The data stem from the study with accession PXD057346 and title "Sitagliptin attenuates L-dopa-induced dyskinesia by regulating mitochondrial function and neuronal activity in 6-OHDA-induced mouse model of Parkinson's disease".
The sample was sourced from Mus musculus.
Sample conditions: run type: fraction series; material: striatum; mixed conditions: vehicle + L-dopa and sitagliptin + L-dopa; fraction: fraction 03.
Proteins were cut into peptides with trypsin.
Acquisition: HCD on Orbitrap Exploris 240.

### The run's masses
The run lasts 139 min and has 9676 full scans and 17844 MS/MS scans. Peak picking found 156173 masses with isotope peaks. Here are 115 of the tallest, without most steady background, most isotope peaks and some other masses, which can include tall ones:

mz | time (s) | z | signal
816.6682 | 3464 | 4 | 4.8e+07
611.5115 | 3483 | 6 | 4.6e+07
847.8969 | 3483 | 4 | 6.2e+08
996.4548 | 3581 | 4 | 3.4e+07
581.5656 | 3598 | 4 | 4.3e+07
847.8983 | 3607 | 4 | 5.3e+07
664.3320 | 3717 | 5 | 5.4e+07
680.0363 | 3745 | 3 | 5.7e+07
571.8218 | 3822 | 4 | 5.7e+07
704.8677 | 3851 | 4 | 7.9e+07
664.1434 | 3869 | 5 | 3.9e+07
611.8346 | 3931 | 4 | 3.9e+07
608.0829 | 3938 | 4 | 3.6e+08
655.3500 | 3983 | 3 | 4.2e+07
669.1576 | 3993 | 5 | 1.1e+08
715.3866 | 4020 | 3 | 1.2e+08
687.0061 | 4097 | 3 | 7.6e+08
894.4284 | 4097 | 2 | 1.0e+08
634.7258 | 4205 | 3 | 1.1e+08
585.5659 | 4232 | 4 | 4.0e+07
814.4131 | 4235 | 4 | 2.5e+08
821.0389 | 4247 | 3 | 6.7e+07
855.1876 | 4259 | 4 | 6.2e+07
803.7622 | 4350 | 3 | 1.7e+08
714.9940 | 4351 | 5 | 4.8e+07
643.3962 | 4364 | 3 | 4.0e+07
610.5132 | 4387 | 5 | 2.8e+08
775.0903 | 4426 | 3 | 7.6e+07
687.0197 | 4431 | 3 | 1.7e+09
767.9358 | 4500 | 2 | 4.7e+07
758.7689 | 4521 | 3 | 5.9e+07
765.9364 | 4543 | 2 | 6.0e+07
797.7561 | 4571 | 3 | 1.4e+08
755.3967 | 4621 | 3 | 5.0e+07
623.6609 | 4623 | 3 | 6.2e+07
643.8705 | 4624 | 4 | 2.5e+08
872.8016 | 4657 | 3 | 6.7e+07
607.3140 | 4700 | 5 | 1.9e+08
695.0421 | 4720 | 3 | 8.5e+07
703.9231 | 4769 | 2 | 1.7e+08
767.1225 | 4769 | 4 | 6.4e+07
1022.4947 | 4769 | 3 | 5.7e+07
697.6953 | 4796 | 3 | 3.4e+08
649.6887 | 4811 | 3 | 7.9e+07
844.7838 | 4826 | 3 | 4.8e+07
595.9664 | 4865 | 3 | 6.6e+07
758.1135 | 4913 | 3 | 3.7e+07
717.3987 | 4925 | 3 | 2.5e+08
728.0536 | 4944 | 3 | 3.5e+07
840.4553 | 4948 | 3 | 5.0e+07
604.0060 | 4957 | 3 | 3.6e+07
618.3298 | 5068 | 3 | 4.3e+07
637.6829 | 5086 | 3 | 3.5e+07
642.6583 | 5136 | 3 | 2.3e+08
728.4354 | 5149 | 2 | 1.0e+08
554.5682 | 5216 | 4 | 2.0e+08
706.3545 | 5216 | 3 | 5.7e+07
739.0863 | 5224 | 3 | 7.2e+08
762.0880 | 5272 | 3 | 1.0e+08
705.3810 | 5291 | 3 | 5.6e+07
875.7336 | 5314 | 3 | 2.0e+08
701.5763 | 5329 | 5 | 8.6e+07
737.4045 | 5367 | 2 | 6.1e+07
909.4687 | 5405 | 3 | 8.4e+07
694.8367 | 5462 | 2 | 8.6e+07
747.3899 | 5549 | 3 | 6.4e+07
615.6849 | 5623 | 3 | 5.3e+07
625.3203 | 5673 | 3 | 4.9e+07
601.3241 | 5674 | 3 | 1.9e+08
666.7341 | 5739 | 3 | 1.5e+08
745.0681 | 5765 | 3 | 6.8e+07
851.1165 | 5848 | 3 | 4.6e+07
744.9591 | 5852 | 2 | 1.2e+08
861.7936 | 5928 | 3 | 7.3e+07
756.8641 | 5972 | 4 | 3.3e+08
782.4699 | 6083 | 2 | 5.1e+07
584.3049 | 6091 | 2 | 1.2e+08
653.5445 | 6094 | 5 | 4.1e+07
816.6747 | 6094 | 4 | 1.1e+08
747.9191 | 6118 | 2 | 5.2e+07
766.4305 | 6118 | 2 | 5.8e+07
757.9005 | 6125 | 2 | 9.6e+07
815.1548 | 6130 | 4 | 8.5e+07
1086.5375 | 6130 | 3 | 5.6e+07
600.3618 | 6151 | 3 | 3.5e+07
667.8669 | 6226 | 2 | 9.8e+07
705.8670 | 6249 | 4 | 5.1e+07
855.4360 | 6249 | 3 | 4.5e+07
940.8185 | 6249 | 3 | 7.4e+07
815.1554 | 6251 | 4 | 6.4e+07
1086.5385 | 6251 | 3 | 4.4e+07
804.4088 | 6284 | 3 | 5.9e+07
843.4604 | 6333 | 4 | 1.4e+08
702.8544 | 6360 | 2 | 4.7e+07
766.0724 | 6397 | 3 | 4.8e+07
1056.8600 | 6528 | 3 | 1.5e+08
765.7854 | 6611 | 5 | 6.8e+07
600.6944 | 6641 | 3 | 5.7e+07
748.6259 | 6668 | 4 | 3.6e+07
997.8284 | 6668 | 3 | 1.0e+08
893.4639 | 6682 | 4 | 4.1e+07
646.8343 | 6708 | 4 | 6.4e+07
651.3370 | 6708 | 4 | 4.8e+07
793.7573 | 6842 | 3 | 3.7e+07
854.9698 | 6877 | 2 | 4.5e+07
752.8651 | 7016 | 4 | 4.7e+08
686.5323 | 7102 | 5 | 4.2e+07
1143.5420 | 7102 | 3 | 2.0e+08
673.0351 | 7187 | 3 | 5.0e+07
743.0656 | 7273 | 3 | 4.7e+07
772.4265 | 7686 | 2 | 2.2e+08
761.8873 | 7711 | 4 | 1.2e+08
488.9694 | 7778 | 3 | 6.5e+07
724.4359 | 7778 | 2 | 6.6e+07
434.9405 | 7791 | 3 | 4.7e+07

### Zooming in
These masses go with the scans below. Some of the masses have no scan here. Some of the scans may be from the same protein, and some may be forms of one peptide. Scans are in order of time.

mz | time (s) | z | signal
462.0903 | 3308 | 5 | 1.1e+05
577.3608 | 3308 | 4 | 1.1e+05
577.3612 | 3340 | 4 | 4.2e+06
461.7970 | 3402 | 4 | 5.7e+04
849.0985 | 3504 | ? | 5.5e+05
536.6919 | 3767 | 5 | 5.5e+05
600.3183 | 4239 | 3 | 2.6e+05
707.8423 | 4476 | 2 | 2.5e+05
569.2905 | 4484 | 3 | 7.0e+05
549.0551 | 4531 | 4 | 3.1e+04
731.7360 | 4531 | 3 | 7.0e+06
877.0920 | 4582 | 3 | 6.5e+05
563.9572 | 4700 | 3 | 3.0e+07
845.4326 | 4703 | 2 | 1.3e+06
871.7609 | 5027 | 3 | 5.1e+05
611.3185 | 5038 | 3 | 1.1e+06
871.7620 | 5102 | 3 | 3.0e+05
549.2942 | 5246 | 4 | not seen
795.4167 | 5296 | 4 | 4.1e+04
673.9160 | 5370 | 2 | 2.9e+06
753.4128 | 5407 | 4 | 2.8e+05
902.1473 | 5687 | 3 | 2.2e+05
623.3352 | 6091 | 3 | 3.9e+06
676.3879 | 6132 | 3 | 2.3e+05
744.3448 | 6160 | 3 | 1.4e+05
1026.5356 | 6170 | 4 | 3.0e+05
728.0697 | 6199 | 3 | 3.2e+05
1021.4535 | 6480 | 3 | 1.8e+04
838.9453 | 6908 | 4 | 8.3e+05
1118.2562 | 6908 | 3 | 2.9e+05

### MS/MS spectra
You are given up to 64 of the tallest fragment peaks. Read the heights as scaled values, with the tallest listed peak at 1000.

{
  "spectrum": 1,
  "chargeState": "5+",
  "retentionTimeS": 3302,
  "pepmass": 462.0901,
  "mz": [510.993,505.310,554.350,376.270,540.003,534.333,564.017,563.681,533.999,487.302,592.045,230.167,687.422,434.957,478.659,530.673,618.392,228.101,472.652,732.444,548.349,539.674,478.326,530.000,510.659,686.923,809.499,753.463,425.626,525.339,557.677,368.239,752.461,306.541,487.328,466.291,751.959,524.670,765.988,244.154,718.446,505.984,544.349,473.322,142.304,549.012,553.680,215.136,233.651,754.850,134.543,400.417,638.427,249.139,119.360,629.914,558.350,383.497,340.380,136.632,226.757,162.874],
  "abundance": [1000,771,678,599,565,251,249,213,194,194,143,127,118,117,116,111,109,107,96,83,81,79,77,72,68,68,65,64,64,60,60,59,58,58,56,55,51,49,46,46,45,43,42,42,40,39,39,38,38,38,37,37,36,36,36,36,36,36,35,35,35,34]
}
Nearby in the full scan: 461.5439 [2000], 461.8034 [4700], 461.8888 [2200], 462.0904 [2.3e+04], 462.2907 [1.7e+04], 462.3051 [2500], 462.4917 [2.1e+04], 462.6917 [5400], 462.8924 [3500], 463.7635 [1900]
Sequences that fit:
1) [+229.1629]-VHLRPLK[+229.1629]LDSALEK[+229.1629], probability 0.99
Peaks accounted for: [(376.27, "y1"), (505.31, "y2"), (618.39, "y3"), (466.29, "b2"), (233.65, "b2++"), (368.24, "b4++"), (434.96, "b7+++"), (472.65, "b8+++"), (765.99, "b9++"), (510.99, "b9+++"), (809.50, "b10++"), (540.00, "b10+++"), (563.68, "b11+++"), (487.30, "y2-H2O"), (244.15, "y2-H2O++"), (718.45, "b4-NH3"), (230.17, "whole tag"), (564.02, "b11+++ iso1")]

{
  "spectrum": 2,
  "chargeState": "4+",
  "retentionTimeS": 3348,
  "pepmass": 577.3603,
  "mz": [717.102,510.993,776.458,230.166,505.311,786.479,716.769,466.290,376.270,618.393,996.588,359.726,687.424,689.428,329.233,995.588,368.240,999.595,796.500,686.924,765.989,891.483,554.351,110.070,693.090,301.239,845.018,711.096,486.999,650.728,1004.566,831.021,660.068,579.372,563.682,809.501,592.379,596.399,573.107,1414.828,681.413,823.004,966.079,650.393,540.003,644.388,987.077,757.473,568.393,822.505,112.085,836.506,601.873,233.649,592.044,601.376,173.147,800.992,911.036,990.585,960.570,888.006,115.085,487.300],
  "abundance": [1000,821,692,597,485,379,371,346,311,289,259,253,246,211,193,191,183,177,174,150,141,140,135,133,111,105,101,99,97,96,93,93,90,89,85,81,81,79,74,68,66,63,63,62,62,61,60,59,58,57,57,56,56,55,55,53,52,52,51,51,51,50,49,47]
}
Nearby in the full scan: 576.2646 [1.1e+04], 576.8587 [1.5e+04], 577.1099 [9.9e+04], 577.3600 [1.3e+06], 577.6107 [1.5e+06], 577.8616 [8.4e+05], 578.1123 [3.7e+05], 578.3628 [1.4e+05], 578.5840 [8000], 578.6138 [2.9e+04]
The same neutral mass as scan 1, in a different charge state. Recurring here: that scan's b9++, b9+++, b10++, b10+++, b11+++, y1, y2 and y3.
Sequences that fit:
1) [+229.1629]-VHLRPLK[+229.1629]LDSALEK[+229.1629], probability 0.99
Peaks accounted for: [(376.27, "y1"), (505.31, "y2"), (618.39, "y3"), (689.43, "y4"), (776.46, "y5"), (891.48, "y6"), (1004.57, "y7"), (681.41, "y8++"), (786.48, "y10++"), (660.07, "y13+++"), (329.23, "b1"), (466.29, "b2"), (233.65, "b2++"), (579.37, "b3"), (368.24, "b4++"), (765.99, "b9++"), (510.99, "b9+++"), (809.50, "b10++"), (540.00, "b10+++"), (845.02, "b11++"), (563.68, "b11+++"), (601.38, "b12+++"), (966.08, "b13++"), (644.39, "b13+++"), (487.30, "y2-H2O"), (359.73, "b4-NH3++"), (757.47, "b9-NH3++"), (800.99, "b10-NH3++"), (836.51, "b11-NH3++"), (301.24, "a1"), (573.11, "precursor-NH3++++"), (568.39, "internal PLK[+229.1629]"), (796.50, "internal PLK[+229.1629]LD"), (110.07, "H immonium"), (112.09, "R-NH3 immonium"), (230.17, "whole tag")]

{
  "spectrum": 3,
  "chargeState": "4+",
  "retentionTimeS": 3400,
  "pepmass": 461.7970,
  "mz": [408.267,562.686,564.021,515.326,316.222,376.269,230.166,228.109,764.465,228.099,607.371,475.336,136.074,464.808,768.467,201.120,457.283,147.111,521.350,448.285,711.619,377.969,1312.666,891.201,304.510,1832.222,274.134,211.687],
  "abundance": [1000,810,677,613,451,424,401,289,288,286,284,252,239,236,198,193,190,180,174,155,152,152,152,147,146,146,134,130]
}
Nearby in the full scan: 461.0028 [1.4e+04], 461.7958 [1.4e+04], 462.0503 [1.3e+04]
Sequences that fit:
1) [+229.1629]-IK[+229.1629]DILGDRVK[+229.1629], probability 0.99
Peaks accounted for: [(376.27, "y1"), (475.34, "y2"), (316.22, "y3++"), (515.33, "y7++"), (408.27, "b3++"), (464.81, "b4++"), (521.35, "b5++"), (607.37, "b7++"), (457.28, "b8+++"), (230.17, "whole tag")]

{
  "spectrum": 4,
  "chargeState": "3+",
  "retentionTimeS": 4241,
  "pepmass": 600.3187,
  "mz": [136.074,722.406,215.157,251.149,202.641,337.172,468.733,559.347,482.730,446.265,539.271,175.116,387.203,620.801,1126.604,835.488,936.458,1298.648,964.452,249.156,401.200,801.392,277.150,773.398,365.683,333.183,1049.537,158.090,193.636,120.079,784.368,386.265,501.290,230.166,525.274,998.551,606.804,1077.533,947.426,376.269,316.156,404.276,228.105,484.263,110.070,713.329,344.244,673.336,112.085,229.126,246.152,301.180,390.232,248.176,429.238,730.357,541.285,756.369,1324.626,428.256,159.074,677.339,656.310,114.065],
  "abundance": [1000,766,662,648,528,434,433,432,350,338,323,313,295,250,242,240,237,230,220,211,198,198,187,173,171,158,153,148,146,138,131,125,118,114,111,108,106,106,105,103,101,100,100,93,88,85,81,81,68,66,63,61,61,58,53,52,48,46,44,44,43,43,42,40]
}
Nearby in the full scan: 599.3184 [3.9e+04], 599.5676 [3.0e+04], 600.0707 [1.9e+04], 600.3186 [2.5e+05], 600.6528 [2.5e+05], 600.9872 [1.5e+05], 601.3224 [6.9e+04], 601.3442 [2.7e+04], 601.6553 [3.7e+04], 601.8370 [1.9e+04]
Sequences that fit:
1) [+229.1629]-RN[+0.9840]GDGAYLYLLSAR, probability 0.99
Peaks accounted for: [(175.12, "y1"), (246.15, "y2"), (333.18, "y3"), (446.27, "y4"), (559.35, "y5"), (722.41, "y6"), (835.49, "y7"), (998.55, "y8"), (1126.60, "y10"), (1298.65, "y12"), (386.27, "b1"), (193.64, "b1++"), (501.29, "b2"), (251.15, "b2++"), (673.34, "b4"), (337.17, "b4++"), (730.36, "b5"), (365.68, "b5++"), (801.39, "b6"), (401.20, "b6++"), (964.45, "b7"), (482.73, "b7++"), (1077.53, "b8"), (539.27, "b8++"), (620.80, "b9++"), (677.34, "b10++"), (158.09, "y1-NH3"), (229.13, "y2-NH3"), (316.16, "y3-NH3"), (428.26, "y4-H2O"), (429.24, "y4-NH3"), (484.26, "b2-NH3"), (541.29, "b3-NH3"), (656.31, "b4-NH3"), (713.33, "b5-NH3"), (784.37, "b6-NH3"), (947.43, "b7-NH3"), (773.40, "a6"), (936.46, "a7"), (1049.54, "a8"), (159.07, "internal SA"), (249.16, "internal YL-CO"), (277.15, "internal YL"), (390.23, "internal LYL"), (112.09, "R-NH3 immonium"), (136.07, "Y immonium"), (230.17, "whole tag")]

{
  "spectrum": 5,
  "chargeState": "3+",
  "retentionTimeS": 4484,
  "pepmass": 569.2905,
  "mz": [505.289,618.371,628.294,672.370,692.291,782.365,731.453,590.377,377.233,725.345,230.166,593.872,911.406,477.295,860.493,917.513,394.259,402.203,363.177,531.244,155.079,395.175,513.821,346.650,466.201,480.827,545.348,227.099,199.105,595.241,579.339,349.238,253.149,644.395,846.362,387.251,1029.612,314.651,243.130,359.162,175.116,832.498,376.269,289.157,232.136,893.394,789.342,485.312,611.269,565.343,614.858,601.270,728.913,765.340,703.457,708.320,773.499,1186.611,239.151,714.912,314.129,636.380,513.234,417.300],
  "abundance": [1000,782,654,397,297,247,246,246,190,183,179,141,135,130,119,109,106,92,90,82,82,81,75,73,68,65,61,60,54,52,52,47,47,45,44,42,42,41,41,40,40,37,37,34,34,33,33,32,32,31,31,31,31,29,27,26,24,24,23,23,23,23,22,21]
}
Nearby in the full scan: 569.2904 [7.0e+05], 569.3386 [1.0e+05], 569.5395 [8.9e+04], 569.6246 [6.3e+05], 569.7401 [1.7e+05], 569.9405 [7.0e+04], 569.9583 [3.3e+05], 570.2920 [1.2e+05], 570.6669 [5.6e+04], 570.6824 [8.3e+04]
Sequences that fit:
1) [+229.1629]-FQILEGPPESM[+15.9949]GR, probability 0.99
Peaks accounted for: [(175.12, "y1"), (232.14, "y2"), (466.20, "y4"), (595.24, "y5"), (692.29, "y6"), (346.65, "y6++"), (789.34, "y7"), (395.18, "y7++"), (846.36, "y8"), (377.23, "b1"), (505.29, "b2"), (618.37, "b3"), (731.45, "b4"), (860.49, "b5"), (917.51, "b6"), (402.20, "y4-CH4SO"), (531.24, "y5-CH4SO"), (628.29, "y6-CH4SO"), (314.65, "y6-CH4SO++"), (725.35, "y7-CH4SO"), (363.18, "y7-CH4SO++"), (782.37, "y8-CH4SO"), (911.41, "y9-CH4SO"), (349.24, "a1"), (477.30, "a2"), (590.38, "a3"), (703.46, "a4"), (832.50, "a5"), (155.08, "internal GP"), (199.11, "internal PE-CO"), (227.10, "internal PE"), (243.13, "internal LE"), (314.13, "internal PES"), (230.17, "whole tag")]

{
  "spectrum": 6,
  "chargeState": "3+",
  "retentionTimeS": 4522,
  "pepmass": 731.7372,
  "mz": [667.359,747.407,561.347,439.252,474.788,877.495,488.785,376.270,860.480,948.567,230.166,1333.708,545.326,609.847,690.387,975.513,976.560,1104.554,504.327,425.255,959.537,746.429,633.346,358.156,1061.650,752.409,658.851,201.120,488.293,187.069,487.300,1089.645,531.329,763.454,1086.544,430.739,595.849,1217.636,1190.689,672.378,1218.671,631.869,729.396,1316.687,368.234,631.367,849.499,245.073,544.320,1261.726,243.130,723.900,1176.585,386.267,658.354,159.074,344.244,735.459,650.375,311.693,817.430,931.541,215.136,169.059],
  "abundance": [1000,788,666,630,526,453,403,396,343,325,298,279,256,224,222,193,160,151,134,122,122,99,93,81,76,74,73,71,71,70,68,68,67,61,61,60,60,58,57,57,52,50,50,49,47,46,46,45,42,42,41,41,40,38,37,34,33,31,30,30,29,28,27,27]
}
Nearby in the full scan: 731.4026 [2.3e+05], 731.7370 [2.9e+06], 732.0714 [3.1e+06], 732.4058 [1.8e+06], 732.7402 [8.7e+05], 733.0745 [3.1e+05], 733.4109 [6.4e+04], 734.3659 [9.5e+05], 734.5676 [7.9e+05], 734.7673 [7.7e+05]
Sequences that fit:
1) [+229.1629]-RYTLNVLEDLGEGQK[+229.1629], probability 0.99
Peaks accounted for: [(376.27, "y1"), (504.33, "y2"), (561.35, "y3"), (690.39, "y4"), (747.41, "y5"), (975.51, "y7"), (1104.55, "y8"), (1217.64, "y9"), (386.27, "b1"), (650.38, "b3"), (763.45, "b4"), (877.50, "b5"), (439.25, "b5++"), (976.56, "b6"), (488.79, "b6++"), (1089.65, "b7"), (545.33, "b7++"), (609.85, "b8++"), (1333.71, "b9"), (667.36, "b9++"), (723.90, "b10++"), (752.41, "b11++"), (487.30, "y2-NH3"), (544.32, "y3-NH3"), (672.38, "y4-H2O"), (729.40, "y5-H2O"), (1086.54, "y8-H2O"), (633.35, "b3-NH3"), (746.43, "b4-NH3"), (430.74, "b5-NH3++"), (959.54, "b6-NH3"), (1316.69, "b9-NH3"), (658.35, "b9-H2O++"), (658.85, "b9-NH3++"), (735.46, "a4"), (849.50, "a5"), (948.57, "a6"), (1061.65, "a7"), (159.07, "internal GE-CO"), (169.06, "internal GE-H2O"), (187.07, "internal GE"), (215.14, "internal TL"), (243.13, "internal LE"), (245.07, "internal ED"), (358.16, "internal LED"), (230.17, "whole tag")]

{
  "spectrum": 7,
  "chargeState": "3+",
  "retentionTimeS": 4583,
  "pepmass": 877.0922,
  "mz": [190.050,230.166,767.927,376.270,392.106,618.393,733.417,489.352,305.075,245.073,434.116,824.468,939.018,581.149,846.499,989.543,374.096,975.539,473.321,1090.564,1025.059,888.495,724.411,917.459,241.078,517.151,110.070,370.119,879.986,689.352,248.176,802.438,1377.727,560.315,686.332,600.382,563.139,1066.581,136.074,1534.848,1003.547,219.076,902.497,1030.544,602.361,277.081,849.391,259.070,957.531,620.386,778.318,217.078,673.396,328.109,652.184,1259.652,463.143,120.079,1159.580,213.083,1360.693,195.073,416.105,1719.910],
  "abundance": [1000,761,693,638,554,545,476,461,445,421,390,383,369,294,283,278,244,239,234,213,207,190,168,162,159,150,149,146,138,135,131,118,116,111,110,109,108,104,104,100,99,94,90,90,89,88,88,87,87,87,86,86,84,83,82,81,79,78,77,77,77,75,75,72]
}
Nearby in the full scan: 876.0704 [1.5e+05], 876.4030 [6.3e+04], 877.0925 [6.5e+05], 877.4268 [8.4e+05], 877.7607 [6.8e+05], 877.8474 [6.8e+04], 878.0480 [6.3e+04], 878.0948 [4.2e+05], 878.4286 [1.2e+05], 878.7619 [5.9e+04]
Sequences that fit:
1) [+42.0106]-M[+15.9949]DEM[+15.9949]ATTQISK[+229.1629]DELDELK[+229.1629], probability 0.99
Peaks accounted for: [(376.27, "y1"), (489.35, "y2"), (618.39, "y3"), (733.42, "y4"), (846.50, "y5"), (975.54, "y6"), (1090.56, "y7"), (724.41, "y8++"), (1534.85, "y9"), (767.93, "y9++"), (824.47, "y10++"), (888.50, "y11++"), (939.02, "y12++"), (989.54, "y13++"), (1025.06, "y14++"), (190.05, "b1"), (305.08, "b2"), (434.12, "b3"), (581.15, "b4"), (652.18, "b5"), (600.38, "y3-H2O"), (957.53, "y6-H2O"), (879.99, "y11-NH3++"), (241.08, "b2-CH4SO"), (370.12, "b3-CH4SO"), (416.11, "b3-H2O"), (517.15, "b4-CH4SO"), (563.14, "b4-H2O"), (277.08, "a2"), (217.08, "internal DE-CO"), (219.08, "internal M[+15.9949]A"), (245.07, "internal DE"), (374.10, "internal DEM[+15.9949]-H2O"), (392.11, "internal DEM[+15.9949]"), (463.14, "internal DEM[+15.9949]A"), (560.32, "internal SK[+229.1629]D"), (673.40, "internal ISK[+229.1629]D"), (689.35, "internal SK[+229.1629]DE"), (230.17, "whole tag")]

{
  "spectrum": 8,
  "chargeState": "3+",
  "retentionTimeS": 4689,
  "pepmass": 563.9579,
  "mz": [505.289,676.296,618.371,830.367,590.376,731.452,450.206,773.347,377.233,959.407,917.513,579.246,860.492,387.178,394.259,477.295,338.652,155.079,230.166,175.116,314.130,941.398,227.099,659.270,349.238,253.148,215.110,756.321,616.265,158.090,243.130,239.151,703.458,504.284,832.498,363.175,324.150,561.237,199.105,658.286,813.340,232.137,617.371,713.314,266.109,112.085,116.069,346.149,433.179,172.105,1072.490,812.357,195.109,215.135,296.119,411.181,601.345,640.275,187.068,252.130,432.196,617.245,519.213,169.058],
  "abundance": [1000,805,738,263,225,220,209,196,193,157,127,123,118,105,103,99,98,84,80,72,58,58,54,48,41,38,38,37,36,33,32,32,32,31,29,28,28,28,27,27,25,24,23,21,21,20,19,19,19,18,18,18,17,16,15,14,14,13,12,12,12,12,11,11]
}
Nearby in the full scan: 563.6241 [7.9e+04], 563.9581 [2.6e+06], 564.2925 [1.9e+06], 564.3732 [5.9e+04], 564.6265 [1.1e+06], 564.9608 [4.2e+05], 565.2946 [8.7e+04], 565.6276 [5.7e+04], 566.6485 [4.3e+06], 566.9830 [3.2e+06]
Relative to scan 5, the neutral mass is about 16.00 Da lighter. Shared peaks include that scan's b1, b2, b3, b4, b5, b6, y1 and y2. Moved by the same mass, divided by the ion's charge: that scan's y4 to 450.21, y5 to 579.25, y6 to 676.30, y6++ to 338.65, y7 to 773.35.
Sequences that fit:
1) [+229.1629]-FQILEGPPESMGR, probability 0.99
Peaks accounted for: [(175.12, "y1"), (232.14, "y2"), (363.18, "y3"), (450.21, "y4"), (579.25, "y5"), (676.30, "y6"), (338.65, "y6++"), (773.35, "y7"), (387.18, "y7++"), (830.37, "y8"), (959.41, "y9"), (1072.49, "y10"), (377.23, "b1"), (505.29, "b2"), (618.37, "b3"), (731.45, "b4"), (860.49, "b5"), (917.51, "b6"), (158.09, "y1-NH3"), (215.11, "y2-NH3"), (346.15, "y3-NH3"), (432.20, "y4-H2O"), (433.18, "y4-NH3"), (561.24, "y5-H2O"), (658.29, "y6-H2O"), (659.27, "y6-NH3"), (756.32, "y7-NH3"), (812.36, "y8-H2O"), (813.34, "y8-NH3"), (941.40, "y9-H2O"), (601.35, "b3-NH3"), (349.24, "a1"), (477.30, "a2"), (590.38, "a3"), (703.46, "a4"), (832.50, "a5"), (155.08, "internal GP"), (169.06, "internal EG-H2O"), (187.07, "internal EG"), (195.11, "internal PP"), (199.11, "internal PE-CO"), (215.14, "internal LE-CO"), (227.10, "internal PE"), (243.13, "internal LE"), (252.13, "internal GPP"), (296.12, "internal PES-H2O"), (314.13, "internal PES"), (324.15, "internal PPE"), (411.18, "internal PPES"), (112.09, "R-NH3 immonium"), (230.17, "whole tag")]

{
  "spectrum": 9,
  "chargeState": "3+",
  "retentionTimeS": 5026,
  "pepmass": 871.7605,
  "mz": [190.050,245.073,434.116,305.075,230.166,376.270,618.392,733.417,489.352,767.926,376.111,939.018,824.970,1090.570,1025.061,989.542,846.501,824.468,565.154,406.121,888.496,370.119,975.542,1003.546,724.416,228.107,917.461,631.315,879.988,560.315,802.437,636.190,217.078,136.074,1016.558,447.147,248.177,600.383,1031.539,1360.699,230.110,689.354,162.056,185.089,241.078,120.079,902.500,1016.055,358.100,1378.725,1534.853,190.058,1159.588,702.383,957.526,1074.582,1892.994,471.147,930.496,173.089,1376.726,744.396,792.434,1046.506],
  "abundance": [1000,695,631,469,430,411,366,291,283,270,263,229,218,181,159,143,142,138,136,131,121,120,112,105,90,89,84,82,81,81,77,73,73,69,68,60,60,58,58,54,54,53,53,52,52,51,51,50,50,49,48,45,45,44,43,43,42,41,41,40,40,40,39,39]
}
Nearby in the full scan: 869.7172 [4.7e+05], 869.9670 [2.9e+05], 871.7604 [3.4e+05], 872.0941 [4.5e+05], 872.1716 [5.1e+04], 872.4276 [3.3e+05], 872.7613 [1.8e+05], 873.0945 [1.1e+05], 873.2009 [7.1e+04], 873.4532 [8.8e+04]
Relative to scan 7, the neutral mass is about 16.00 Da lighter. Recurring here: scan 7's y8++, y9, y9++, y10++, y11++, y12++, y13++ and y14++. Moved by the same mass: scan 7's b4 to 565.15, b5 to 636.19.
Sequences that fit:
1) [+42.0106]-M[+15.9949]DEMATTQISK[+229.1629]DELDELK[+229.1629], probability 0.99
Peaks accounted for: [(376.27, "y1"), (489.35, "y2"), (618.39, "y3"), (733.42, "y4"), (846.50, "y5"), (975.54, "y6"), (1090.57, "y7"), (724.42, "y8++"), (1534.85, "y9"), (767.93, "y9++"), (824.47, "y10++"), (888.50, "y11++"), (939.02, "y12++"), (989.54, "y13++"), (1025.06, "y14++"), (190.05, "b1"), (305.08, "b2"), (434.12, "b3"), (565.15, "b4"), (636.19, "b5"), (600.38, "y3-H2O"), (957.53, "y6-H2O"), (879.99, "y11-NH3++"), (1016.06, "y14-H2O++"), (241.08, "b2-CH4SO"), (370.12, "b3-CH4SO"), (162.06, "a1"), (406.12, "a3"), (173.09, "internal AT"), (217.08, "internal DE-CO"), (230.11, "internal TQ"), (245.07, "internal DE"), (358.10, "internal DEM-H2O"), (376.11, "internal DEM"), (447.15, "internal DEMA"), (560.32, "internal SK[+229.1629]D"), (689.35, "internal SK[+229.1629]DE"), (230.17, "whole tag"), (824.97, "y10++ iso1"), (1016.56, "y14-H2O++ iso1")]

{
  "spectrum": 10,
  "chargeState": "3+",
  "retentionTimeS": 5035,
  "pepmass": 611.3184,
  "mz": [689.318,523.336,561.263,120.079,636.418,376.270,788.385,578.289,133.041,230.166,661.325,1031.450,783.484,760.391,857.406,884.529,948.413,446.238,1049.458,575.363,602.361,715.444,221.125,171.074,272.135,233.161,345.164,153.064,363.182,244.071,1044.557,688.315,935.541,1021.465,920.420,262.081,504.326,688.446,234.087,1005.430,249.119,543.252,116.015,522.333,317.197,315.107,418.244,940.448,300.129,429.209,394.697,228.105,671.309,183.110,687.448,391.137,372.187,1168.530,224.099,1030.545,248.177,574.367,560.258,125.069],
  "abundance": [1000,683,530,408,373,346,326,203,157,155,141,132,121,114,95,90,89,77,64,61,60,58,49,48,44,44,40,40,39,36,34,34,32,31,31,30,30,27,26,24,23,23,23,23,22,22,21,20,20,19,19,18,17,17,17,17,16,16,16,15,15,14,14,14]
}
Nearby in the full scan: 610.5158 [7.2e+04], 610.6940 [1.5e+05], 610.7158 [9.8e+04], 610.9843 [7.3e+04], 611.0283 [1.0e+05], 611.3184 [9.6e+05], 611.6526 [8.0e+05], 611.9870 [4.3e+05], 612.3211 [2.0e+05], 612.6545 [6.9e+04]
Sequences that fit:
1) [+229.1629]-SEDQVC[+57.0215]TFLFK[+229.1629], probability 0.99
Peaks accounted for: [(376.27, "y1"), (523.34, "y2"), (636.42, "y3"), (783.48, "y4"), (884.53, "y5"), (1044.56, "y6"), (317.20, "b1"), (446.24, "b2"), (561.26, "b3"), (689.32, "b4"), (788.39, "b5"), (948.41, "b6"), (1049.46, "b7"), (543.25, "b3-H2O"), (671.31, "b4-H2O"), (1031.45, "b7-H2O"), (418.24, "a2"), (661.33, "a4"), (760.39, "a5"), (920.42, "a6"), (1021.47, "a7"), (221.13, "internal TF-CO"), (234.09, "internal C[+57.0215]T-CO"), (244.07, "internal C[+57.0215]T-H2O"), (249.12, "internal TF"), (262.08, "internal C[+57.0215]T"), (120.08, "F immonium"), (133.04, "C(cam) immonium"), (230.17, "whole tag")]

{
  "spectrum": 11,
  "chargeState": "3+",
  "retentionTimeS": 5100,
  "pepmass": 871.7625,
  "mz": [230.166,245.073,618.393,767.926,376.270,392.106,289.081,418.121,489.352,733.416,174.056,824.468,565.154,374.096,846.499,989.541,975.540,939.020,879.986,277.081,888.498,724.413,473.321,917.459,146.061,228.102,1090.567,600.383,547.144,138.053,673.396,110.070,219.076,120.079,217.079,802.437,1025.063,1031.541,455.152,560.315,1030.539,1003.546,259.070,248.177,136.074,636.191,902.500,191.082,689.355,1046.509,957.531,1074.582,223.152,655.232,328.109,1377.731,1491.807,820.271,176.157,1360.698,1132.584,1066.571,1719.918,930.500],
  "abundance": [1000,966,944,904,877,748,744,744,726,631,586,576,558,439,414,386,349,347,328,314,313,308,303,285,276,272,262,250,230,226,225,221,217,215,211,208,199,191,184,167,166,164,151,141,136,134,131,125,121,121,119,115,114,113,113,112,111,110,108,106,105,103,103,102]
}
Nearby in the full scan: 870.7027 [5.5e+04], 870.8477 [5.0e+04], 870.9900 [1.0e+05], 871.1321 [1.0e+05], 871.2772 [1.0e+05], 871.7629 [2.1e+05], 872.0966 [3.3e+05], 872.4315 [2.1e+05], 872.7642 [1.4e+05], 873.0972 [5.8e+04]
The same precursor as scan 9. A modification may sit on another residue here, which would move the fragments between the two sites. Recurring here: scan 9's y7, y8++, y9++, y10++, y11++, y12++, y13++ and y14++.
Sequences that fit:
1) [+42.0106]-MDEM[+15.9949]ATTQISK[+229.1629]DELDELK[+229.1629], probability 0.99
Peaks accounted for: [(376.27, "y1"), (489.35, "y2"), (618.39, "y3"), (733.42, "y4"), (846.50, "y5"), (975.54, "y6"), (1090.57, "y7"), (724.41, "y8++"), (767.93, "y9++"), (824.47, "y10++"), (888.50, "y11++"), (939.02, "y12++"), (989.54, "y13++"), (1025.06, "y14++"), (174.06, "b1"), (289.08, "b2"), (418.12, "b3"), (565.15, "b4"), (636.19, "b5"), (600.38, "y3-H2O"), (957.53, "y6-H2O"), (879.99, "y11-NH3++"), (930.50, "y12-NH3++"), (547.14, "b4-H2O"), (820.27, "b7-H2O"), (146.06, "a1"), (191.08, "internal M[+15.9949]A-CO"), (217.08, "internal DE-CO"), (219.08, "internal M[+15.9949]A"), (245.07, "internal DE"), (259.07, "internal EM[+15.9949]-H2O"), (277.08, "internal EM[+15.9949]"), (374.10, "internal DEM[+15.9949]-H2O"), (392.11, "internal DEM[+15.9949]"), (560.32, "internal SK[+229.1629]D"), (673.40, "internal ISK[+229.1629]D"), (689.36, "internal SK[+229.1629]DE"), (230.17, "whole tag")]

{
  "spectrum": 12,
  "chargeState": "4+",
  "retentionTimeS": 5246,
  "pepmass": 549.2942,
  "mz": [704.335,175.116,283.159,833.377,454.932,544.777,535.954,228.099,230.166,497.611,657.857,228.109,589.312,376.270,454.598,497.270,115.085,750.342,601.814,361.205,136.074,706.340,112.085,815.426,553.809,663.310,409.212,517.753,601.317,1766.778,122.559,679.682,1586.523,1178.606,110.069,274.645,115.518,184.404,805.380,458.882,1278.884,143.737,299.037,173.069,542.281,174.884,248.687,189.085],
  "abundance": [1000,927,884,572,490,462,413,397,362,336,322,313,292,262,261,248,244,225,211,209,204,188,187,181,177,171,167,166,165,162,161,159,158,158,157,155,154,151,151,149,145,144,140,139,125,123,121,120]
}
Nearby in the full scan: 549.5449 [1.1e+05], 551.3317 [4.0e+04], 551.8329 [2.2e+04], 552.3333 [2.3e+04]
Sequences that fit:
1) [+229.1629]-MIDDEVRILISDAYRR, probability 0.99
Peaks accounted for: [(175.12, "y1"), (283.16, "y4++"), (497.27, "y8++"), (553.81, "y9++"), (454.60, "y11+++"), (497.61, "y12+++"), (535.95, "y13+++"), (361.21, "b1"), (589.31, "b3"), (704.34, "b4"), (833.38, "b5"), (544.78, "b7++"), (601.32, "b8++"), (657.86, "b9++"), (815.43, "b12++"), (274.65, "y4-NH3++"), (663.31, "y5-NH3"), (750.34, "y6-NH3"), (805.38, "a5"), (112.09, "R-NH3 immonium"), (136.07, "Y immonium"), (230.17, "whole tag"), (601.81, "b8++ iso1")]

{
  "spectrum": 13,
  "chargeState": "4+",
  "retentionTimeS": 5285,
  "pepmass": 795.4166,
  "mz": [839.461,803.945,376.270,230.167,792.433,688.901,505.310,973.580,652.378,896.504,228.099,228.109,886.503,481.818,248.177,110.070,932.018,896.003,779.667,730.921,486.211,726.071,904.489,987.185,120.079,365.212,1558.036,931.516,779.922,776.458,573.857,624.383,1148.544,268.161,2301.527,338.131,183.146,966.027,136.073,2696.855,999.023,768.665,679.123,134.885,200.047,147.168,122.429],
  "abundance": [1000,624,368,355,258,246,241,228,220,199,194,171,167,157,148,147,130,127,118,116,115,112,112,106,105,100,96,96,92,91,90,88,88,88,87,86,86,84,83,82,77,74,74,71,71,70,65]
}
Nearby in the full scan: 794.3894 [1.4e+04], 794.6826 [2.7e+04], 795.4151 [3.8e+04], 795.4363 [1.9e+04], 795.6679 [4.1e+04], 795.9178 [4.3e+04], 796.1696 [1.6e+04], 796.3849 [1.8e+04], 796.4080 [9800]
Sequences that fit:
1) [+229.1629]-IYK[+229.1629]VPSTETEALASNLM[+15.9949]GM[+15.9949]FEK[+229.1629], probability 0.90
Peaks accounted for: [(376.27, "y1"), (505.31, "y2"), (652.38, "y3"), (481.82, "b4++"), (573.86, "b6++"), (624.38, "b7++"), (688.90, "b8++"), (803.95, "b10++"), (839.46, "b11++"), (896.00, "b12++"), (931.52, "b13++"), (792.43, "y5-CH4SO"), (966.03, "b14-H2O++"), (120.08, "F immonium"), (136.07, "Y immonium"), (230.17, "whole tag"), (896.50, "b12++ iso1"), (932.02, "b13++ iso1")]

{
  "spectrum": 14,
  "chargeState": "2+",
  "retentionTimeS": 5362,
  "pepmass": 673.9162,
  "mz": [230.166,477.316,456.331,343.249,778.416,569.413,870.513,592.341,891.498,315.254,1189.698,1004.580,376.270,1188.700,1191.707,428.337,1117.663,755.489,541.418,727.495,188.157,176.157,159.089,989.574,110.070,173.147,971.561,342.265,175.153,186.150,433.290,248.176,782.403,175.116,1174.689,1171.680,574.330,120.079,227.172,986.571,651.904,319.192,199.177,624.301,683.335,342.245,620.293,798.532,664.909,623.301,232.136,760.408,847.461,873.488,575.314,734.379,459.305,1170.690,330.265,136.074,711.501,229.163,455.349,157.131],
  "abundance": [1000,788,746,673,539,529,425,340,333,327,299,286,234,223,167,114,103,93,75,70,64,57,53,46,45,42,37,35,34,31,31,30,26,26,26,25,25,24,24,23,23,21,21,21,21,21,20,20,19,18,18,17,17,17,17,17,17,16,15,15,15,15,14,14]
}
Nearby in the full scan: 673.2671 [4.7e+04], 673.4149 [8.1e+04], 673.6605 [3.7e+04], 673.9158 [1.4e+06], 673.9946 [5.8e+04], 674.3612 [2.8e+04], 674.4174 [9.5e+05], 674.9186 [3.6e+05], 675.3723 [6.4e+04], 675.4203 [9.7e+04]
Sequences that fit:
1) [+229.1629]-LLLWDTK[+229.1629], probability 0.90
Peaks accounted for: [(376.27, "y1"), (477.32, "y2"), (592.34, "y3"), (778.42, "y4"), (891.50, "y5"), (1004.58, "y6"), (343.25, "b1"), (456.33, "b2"), (569.41, "b3"), (755.49, "b4"), (870.51, "b5"), (971.56, "b6"), (459.31, "y2-H2O"), (574.33, "y3-H2O"), (575.31, "y3-NH3"), (760.41, "y4-H2O"), (873.49, "y5-H2O"), (986.57, "y6-H2O"), (315.25, "a1"), (428.34, "a2"), (541.42, "a3"), (727.50, "a4"), (664.91, "precursor-H2O++"), (199.18, "internal LL-CO"), (227.17, "internal LL"), (159.09, "W immonium"), (230.17, "whole tag")]

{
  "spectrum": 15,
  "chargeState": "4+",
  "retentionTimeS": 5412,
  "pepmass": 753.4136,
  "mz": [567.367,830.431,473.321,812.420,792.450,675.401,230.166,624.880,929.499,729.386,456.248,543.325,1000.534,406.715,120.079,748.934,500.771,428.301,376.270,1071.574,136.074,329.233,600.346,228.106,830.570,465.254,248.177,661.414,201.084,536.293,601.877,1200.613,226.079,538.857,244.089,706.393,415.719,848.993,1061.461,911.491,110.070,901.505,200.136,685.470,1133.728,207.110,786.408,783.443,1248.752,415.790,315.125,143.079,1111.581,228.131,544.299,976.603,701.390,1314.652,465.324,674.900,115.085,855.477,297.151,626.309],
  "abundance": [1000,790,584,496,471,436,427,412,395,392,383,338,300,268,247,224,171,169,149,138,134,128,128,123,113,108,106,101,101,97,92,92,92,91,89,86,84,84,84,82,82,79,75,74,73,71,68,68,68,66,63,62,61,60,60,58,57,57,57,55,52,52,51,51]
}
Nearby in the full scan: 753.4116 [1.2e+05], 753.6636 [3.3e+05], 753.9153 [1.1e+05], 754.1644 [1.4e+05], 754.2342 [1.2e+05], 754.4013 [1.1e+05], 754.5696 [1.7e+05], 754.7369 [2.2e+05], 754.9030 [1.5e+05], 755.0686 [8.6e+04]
Sequences that fit:
1) [+229.1629]-VVN[+0.9840]GETVAAENLSFTN[+0.9840]GFVK[+229.1629]PK[+229.1629], probability 0.99
Peaks accounted for: [(376.27, "y1"), (473.32, "y2"), (830.57, "y3"), (415.79, "y3++"), (465.32, "y4++"), (538.86, "y5++"), (1133.73, "y6"), (567.37, "y6++"), (1248.75, "y7"), (624.88, "y7++"), (675.40, "y8++"), (748.93, "y9++"), (792.45, "y10++"), (848.99, "y11++"), (329.23, "b1"), (428.30, "b2"), (543.33, "b3"), (600.35, "b4"), (729.39, "b5"), (830.43, "b6"), (929.50, "b7"), (1000.53, "b8"), (1071.57, "b9"), (1200.61, "b10"), (1314.65, "b11"), (783.44, "y10-H2O++"), (812.42, "b6-H2O"), (911.49, "b7-H2O"), (701.39, "a5"), (901.51, "a7"), (115.09, "internal AA-CO"), (143.08, "internal AA"), (200.14, "internal NL-CO"), (201.08, "internal AE"), (226.08, "internal EN-H2O"), (228.13, "internal NL"), (244.09, "internal EN"), (315.13, "internal AEN"), (661.41, "internal GFVK[+229.1629]"), (120.08, "F immonium"), (230.17, "whole tag")]

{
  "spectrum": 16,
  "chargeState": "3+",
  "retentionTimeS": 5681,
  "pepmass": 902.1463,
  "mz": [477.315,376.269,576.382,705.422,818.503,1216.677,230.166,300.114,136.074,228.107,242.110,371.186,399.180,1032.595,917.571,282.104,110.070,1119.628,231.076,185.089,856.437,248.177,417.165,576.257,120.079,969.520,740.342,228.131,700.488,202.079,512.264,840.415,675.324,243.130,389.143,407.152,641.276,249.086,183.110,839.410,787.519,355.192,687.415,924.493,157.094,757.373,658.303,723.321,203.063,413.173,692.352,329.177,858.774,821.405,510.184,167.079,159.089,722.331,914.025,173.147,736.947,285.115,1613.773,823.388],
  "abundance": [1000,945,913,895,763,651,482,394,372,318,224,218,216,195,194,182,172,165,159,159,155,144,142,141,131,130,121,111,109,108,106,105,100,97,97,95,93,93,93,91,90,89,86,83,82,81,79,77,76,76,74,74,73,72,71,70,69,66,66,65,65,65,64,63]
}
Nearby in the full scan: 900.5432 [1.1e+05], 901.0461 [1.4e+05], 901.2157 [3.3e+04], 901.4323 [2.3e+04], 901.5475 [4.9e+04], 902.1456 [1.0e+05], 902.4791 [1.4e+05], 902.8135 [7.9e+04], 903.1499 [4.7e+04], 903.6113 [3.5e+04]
Sequences that fit:
1) LNSNTQVVLLSATM[+15.9949]PSDVLEVTK[+229.1629], probability 0.99
Peaks accounted for: [(376.27, "y1"), (477.32, "y2"), (576.38, "y3"), (705.42, "y4"), (818.50, "y5"), (917.57, "y6"), (1032.60, "y7"), (1119.63, "y8"), (1216.68, "y9"), (228.13, "b2"), (658.30, "b6"), (757.37, "b7"), (856.44, "b8"), (969.52, "b9"), (687.42, "y4-H2O"), (641.28, "b6-NH3"), (740.34, "b7-NH3"), (839.41, "b8-NH3"), (157.09, "internal PS-CO"), (167.08, "internal PS-H2O"), (185.09, "internal PS"), (202.08, "internal NS"), (203.06, "internal SD"), (231.08, "internal TM[+15.9949]-H2O"), (243.13, "internal LE"), (249.09, "internal TM[+15.9949]"), (282.10, "internal PSD-H2O"), (300.11, "internal PSD"), (329.18, "internal TQV"), (399.18, "internal PSDV"), (407.15, "internal SATM[+15.9949]"), (417.17, "internal NSNT"), (512.26, "internal PSDVL"), (230.17, "whole tag")]

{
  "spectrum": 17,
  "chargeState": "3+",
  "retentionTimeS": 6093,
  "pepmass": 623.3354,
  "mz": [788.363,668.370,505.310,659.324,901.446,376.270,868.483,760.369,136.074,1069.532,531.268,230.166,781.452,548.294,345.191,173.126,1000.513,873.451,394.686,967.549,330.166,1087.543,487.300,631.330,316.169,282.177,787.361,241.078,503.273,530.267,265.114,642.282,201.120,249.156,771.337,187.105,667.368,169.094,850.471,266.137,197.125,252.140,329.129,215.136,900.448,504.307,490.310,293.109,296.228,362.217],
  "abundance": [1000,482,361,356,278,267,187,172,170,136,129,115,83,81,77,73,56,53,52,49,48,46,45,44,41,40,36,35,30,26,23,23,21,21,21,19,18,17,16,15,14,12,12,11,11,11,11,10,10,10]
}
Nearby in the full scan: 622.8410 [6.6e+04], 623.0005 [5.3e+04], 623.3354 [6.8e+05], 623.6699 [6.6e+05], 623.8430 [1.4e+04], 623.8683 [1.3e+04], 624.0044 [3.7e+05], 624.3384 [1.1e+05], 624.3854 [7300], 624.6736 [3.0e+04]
Sequences that fit:
1) [+229.1629]-DWQEIVSLYEK[+229.1629], probability 0.99
Peaks accounted for: [(376.27, "y1"), (505.31, "y2"), (668.37, "y3"), (781.45, "y4"), (868.48, "y5"), (967.55, "y6"), (345.19, "b1"), (531.27, "b2"), (659.32, "b3"), (788.36, "b4"), (901.45, "b5"), (1000.51, "b6"), (1087.54, "b7"), (487.30, "y2-H2O"), (850.47, "y5-H2O"), (771.34, "b4-NH3"), (1069.53, "b7-H2O"), (503.27, "a2"), (631.33, "a3"), (760.37, "a4"), (873.45, "a5"), (169.09, "internal VS-H2O"), (173.13, "internal SL-CO"), (187.11, "internal VS"), (201.12, "internal SL"), (265.11, "internal YE-CO"), (293.11, "internal YE"), (136.07, "Y immonium"), (230.17, "whole tag")]

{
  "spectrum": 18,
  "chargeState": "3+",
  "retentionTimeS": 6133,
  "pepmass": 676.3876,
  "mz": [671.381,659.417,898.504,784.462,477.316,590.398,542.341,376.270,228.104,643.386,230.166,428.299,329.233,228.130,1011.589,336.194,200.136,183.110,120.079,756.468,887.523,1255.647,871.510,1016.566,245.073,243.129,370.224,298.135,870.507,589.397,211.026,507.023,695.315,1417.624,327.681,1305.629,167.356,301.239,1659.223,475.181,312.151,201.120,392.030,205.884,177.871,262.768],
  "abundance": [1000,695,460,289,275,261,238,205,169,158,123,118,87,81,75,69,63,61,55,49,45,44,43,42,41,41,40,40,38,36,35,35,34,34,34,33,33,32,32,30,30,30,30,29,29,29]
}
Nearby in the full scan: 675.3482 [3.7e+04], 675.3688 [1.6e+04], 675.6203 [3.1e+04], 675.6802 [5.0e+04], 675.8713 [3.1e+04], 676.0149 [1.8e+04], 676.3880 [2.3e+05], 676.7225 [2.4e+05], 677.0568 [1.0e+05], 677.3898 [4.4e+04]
Sequences that fit: no reliable match

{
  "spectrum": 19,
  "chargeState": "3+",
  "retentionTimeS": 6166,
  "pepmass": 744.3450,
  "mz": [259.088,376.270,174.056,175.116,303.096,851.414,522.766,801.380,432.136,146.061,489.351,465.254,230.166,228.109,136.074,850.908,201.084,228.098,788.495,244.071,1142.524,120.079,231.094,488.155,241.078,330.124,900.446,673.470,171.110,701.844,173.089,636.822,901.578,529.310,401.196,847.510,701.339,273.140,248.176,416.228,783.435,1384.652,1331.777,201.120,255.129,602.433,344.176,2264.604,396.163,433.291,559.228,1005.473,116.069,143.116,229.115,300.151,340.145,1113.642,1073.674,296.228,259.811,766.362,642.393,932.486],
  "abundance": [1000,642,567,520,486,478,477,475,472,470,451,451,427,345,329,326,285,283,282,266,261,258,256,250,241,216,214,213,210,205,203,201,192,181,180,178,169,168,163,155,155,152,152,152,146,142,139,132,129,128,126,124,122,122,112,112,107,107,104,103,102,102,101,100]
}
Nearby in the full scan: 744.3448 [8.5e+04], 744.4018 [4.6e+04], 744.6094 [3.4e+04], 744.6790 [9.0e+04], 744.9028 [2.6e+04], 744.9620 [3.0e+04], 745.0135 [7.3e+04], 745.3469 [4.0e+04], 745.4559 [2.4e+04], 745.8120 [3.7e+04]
Sequences that fit:
1) [+42.0106]-MEEVVAEELDDEEQLVRR, probability 0.99
Peaks accounted for: [(175.12, "y1"), (465.25, "y7++"), (522.77, "y8++"), (636.82, "y10++"), (701.34, "y11++"), (801.38, "y13++"), (850.91, "y14++"), (900.45, "y15++"), (174.06, "b1"), (303.10, "b2"), (432.14, "b3"), (783.44, "y6-NH3"), (1142.52, "y9-NH3"), (1384.65, "y11-NH3"), (146.06, "a1"), (300.15, "internal VAE"), (330.12, "internal AEE"), (701.84, "y11++ iso1"), (851.41, "y14++ iso1")]

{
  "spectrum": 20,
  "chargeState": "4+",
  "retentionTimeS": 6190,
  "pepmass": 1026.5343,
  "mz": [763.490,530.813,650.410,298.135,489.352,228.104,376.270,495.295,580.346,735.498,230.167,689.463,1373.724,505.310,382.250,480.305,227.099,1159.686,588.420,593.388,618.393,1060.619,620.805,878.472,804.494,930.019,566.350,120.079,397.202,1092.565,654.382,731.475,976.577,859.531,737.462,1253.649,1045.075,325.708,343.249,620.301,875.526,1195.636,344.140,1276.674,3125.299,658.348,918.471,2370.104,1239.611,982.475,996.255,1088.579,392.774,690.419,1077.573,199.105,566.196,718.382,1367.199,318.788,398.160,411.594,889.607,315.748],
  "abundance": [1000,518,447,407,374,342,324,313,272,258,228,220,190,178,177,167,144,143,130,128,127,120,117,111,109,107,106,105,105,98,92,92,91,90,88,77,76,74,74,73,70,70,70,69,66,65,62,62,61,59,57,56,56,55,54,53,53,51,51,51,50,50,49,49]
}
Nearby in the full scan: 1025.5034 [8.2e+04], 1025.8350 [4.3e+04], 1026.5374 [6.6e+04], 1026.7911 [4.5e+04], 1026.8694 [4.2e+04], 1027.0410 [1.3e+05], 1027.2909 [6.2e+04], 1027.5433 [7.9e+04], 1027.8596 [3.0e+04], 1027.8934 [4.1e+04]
Sequences that fit:
1) [+229.1629]-LHLGIPEAVFVEDVDSFM[+15.9949]K[+229.1629]QPGNETADTVLK[+229.1629], probability 0.90
Peaks accounted for: [(376.27, "y1"), (489.35, "y2"), (588.42, "y3"), (689.46, "y4"), (804.49, "y5"), (875.53, "y6"), (976.58, "y7"), (1276.67, "y10"), (1373.72, "y11"), (930.02, "y13++"), (718.38, "y15+++"), (343.25, "b1"), (480.31, "b2"), (593.39, "b3"), (650.41, "b4"), (325.71, "b4++"), (763.49, "b5"), (382.25, "b5++"), (495.30, "b7++"), (1060.62, "b8"), (530.81, "b8++"), (1159.69, "b9"), (580.35, "b9++"), (1088.58, "y8-NH3"), (735.50, "a5"), (199.11, "internal PE-CO"), (227.10, "internal PE"), (298.14, "internal PEA"), (344.14, "internal VED"), (397.20, "internal GIPE"), (398.16, "internal PGNE"), (120.08, "F immonium"), (230.17, "whole tag")]

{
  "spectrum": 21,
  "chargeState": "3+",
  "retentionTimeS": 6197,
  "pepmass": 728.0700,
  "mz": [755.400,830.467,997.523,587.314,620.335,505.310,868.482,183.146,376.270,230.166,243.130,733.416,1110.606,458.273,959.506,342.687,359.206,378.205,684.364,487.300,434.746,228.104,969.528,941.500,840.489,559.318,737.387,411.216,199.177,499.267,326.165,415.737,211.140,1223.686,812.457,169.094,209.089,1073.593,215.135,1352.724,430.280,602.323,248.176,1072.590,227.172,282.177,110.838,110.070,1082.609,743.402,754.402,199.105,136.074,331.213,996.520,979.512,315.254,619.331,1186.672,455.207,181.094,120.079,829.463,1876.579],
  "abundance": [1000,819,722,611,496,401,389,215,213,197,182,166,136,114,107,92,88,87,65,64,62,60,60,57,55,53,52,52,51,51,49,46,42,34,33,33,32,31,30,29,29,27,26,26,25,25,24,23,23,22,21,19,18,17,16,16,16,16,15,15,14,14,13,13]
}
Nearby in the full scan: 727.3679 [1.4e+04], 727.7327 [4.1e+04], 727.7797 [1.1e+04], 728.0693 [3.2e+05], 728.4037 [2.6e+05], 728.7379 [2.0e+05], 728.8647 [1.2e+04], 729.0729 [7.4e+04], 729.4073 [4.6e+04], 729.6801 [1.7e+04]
Sequences that fit:
1) [+229.1629]-EVEPALELLEPIDQ[+0.9840]K[+229.1629], probability 0.99
Peaks accounted for: [(376.27, "y1"), (505.31, "y2"), (620.34, "y3"), (733.42, "y4"), (830.47, "y5"), (415.74, "y5++"), (959.51, "y6"), (1072.59, "y7"), (359.21, "b1"), (458.27, "b2"), (587.31, "b3"), (684.36, "b4"), (755.40, "b5"), (868.48, "b6"), (997.52, "b7"), (1110.61, "b8"), (1223.69, "b9"), (1352.72, "b10"), (487.30, "y2-H2O"), (602.32, "y3-H2O"), (812.46, "y5-H2O"), (941.50, "y6-H2O"), (737.39, "b5-H2O"), (979.51, "b7-H2O"), (331.21, "a1"), (430.28, "a2"), (559.32, "a3"), (840.49, "a6"), (969.53, "a7"), (1082.61, "a8"), (169.09, "internal PA"), (183.15, "internal PI-CO"), (199.18, "internal LL-CO"), (211.14, "internal PI"), (215.14, "internal LE-CO"), (227.17, "internal LL"), (243.13, "internal LE"), (282.18, "internal PAL"), (326.17, "internal VEP"), (411.22, "internal EPAL"), (455.21, "internal EPID"), (230.17, "whole tag"), (1073.59, "y7 iso1")]

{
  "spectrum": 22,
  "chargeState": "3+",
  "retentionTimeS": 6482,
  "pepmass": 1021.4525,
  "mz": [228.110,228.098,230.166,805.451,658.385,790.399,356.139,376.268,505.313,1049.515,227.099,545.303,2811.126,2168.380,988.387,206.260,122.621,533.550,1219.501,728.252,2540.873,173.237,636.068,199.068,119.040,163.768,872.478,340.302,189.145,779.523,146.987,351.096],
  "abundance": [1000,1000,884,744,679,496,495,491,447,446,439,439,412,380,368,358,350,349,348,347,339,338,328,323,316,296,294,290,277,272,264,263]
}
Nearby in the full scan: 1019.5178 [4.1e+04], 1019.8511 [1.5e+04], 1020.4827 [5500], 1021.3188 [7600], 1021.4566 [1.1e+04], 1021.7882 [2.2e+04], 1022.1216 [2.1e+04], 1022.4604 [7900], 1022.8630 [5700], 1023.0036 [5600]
Sequences that fit:
1) [+229.1629]-DLSLFEDC[+57.0215]EPEELTDWSM[+15.9949]DEK[+229.1629], probability 0.90
Peaks accounted for: [(376.27, "y1"), (505.31, "y2"), (545.30, "b3"), (658.39, "b4"), (805.45, "b5"), (1049.52, "b7"), (790.40, "y5-CH4SO"), (356.14, "internal EPE"), (230.17, "whole tag")]

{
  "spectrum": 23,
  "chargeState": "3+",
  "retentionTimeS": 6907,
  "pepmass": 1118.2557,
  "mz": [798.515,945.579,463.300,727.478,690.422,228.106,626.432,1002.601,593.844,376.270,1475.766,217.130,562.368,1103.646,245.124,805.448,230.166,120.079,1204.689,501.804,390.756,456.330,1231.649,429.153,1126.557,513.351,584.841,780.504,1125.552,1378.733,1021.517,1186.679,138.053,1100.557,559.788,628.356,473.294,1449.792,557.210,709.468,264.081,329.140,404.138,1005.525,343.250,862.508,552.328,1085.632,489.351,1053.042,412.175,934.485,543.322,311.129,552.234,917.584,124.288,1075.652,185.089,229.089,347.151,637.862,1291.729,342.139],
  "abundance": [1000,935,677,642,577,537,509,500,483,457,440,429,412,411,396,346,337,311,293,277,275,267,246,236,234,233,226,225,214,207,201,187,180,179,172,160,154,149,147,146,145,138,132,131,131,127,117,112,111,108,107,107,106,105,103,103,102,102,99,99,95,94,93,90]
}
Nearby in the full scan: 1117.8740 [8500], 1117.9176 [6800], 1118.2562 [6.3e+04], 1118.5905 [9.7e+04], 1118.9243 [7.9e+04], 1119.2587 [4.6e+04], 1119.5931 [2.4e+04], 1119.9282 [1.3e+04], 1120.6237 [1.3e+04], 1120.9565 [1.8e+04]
Sequences that fit:
1) [+229.1629]-LLGLTAFGTTSSATVNNPFLPSEDQVSK[+229.1629], probability 0.99
Peaks accounted for: [(376.27, "y1"), (463.30, "y2"), (562.37, "y3"), (690.42, "y4"), (805.45, "y5"), (934.49, "y6"), (1021.52, "y7"), (559.79, "y8++"), (1231.65, "y9"), (1475.77, "y11"), (1125.55, "y19++"), (343.25, "b1"), (456.33, "b2"), (513.35, "b3"), (626.43, "b4"), (727.48, "b5"), (798.52, "b6"), (945.58, "b7"), (1002.60, "b8"), (1103.65, "b9"), (1204.69, "b10"), (1291.73, "b11"), (1449.79, "b13"), (1100.56, "y8-H2O"), (709.47, "b5-H2O"), (780.50, "b6-H2O"), (1085.63, "b9-H2O"), (1186.68, "b10-H2O"), (917.58, "a7"), (1075.65, "a9"), (185.09, "internal PS"), (217.13, "internal PF-CO"), (229.09, "internal NN"), (245.12, "internal PF"), (347.15, "internal GTTS"), (429.15, "internal PSED"), (557.21, "internal PSEDQ"), (120.08, "F immonium"), (230.17, "whole tag")]

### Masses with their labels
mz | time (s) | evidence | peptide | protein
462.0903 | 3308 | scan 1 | [+229.1629]-VHLRPLK[+229.1629]LDSALEK[+229.1629] | Afg3l2
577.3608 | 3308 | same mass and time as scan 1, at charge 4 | [+229.1629]-VHLRPLK[+229.1629]LDSALEK[+229.1629] | Afg3l2
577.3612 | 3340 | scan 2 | [+229.1629]-VHLRPLK[+229.1629]LDSALEK[+229.1629] | Afg3l2
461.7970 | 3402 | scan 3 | [+229.1629]-IK[+229.1629]DILGDRVK[+229.1629] | Maob
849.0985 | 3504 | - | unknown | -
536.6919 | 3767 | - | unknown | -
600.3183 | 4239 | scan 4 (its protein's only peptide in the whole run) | [+229.1629]-RN[+0.9840]GDGAYLYLLSAR | Rbck1 (rests on one peptide)
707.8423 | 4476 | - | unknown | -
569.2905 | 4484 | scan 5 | [+229.1629]-FQILEGPPESM[+15.9949]GR | Gdi1
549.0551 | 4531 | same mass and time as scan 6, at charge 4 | [+229.1629]-RYTLNVLEDLGEGQK[+229.1629] | Pls3
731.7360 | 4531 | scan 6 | [+229.1629]-RYTLNVLEDLGEGQK[+229.1629] | Pls3
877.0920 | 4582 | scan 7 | [+42.0106]-M[+15.9949]DEM[+15.9949]ATTQISK[+229.1629]DELDELK[+229.1629] | Pls3
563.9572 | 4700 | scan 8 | [+229.1629]-FQILEGPPESMGR | Gdi1
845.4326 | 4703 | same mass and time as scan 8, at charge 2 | [+229.1629]-FQILEGPPESMGR | Gdi1
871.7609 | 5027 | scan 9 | [+42.0106]-M[+15.9949]DEMATTQISK[+229.1629]DELDELK[+229.1629] | Pls3
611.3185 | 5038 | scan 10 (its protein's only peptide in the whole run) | [+229.1629]-SEDQVC[+57.0215]TFLFK[+229.1629] | Rnf113a2 (rests on one peptide)
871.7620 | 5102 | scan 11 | [+42.0106]-MDEM[+15.9949]ATTQISK[+229.1629]DELDELK[+229.1629] | Pls3
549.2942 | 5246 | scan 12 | [+229.1629]-MIDDEVRILISDAYRR | Afg3l2
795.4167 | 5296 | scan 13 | [+229.1629]-IYK[+229.1629]VPSTETEALASNLM[+15.9949]GM[+15.9949]FEK[+229.1629] | Gdi1
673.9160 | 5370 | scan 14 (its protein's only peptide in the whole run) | [+229.1629]-LLLWDTK[+229.1629] | Wdr91 (rests on one peptide)
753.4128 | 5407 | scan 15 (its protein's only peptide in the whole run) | [+229.1629]-VVN[+0.9840]GETVAAENLSFTN[+0.9840]GFVK[+229.1629]PK[+229.1629] | Castor2 (rests on one peptide)
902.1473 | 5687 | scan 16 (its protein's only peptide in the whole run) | LNSNTQVVLLSATM[+15.9949]PSDVLEVTK[+229.1629] | Eif4a1 (rests on one peptide)
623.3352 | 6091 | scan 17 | [+229.1629]-DWQEIVSLYEK[+229.1629] | Cdk5rap3
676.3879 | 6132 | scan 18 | unknown | -
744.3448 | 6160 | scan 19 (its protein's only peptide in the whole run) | [+42.0106]-MEEVVAEELDDEEQLVRR | Otud6b (rests on one peptide)
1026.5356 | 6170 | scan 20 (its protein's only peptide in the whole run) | [+229.1629]-LHLGIPEAVFVEDVDSFM[+15.9949]K[+229.1629]QPGNETADTVLK[+229.1629] | Vbp1 (rests on one peptide)
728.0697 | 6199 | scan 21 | [+229.1629]-EVEPALELLEPIDQ[+0.9840]K[+229.1629] | Gdi1
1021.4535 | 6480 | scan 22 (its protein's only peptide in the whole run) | [+229.1629]-DLSLFEDC[+57.0215]EPEELTDWSM[+15.9949]DEK[+229.1629] | Lcorl (rests on one peptide)
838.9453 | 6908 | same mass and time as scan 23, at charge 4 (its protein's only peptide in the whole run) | [+229.1629]-LLGLTAFGTTSSATVNNPFLPSEDQVSK[+229.1629] | Birc6 (rests on one peptide)
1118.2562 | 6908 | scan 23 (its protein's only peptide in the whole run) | [+229.1629]-LLGLTAFGTTSSATVNNPFLPSEDQVSK[+229.1629] | Birc6 (rests on one peptide)

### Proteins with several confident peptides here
- Scans 1, 2 and 12: 2 peptides of Mitochondrial inner membrane m-AAA protease component AFG3L2 (Afg3l2, Q8JZQ2). These scans cover residues 488-501 and 695-710 of its 802 residues.
- Scans 5, 8, 13 and 21: 3 peptides of Rab GDP dissociation inhibitor alpha (Gdi1, P50396). These scans cover residues 56-68, 116-137 and 365-379 of its 447 residues.
- Scans 6, 7, 9 and 11: 2 peptides of Plastin-3 (Pls3, Q99K51). These scans cover residues 1-18 and 504-518 of its 630 residues.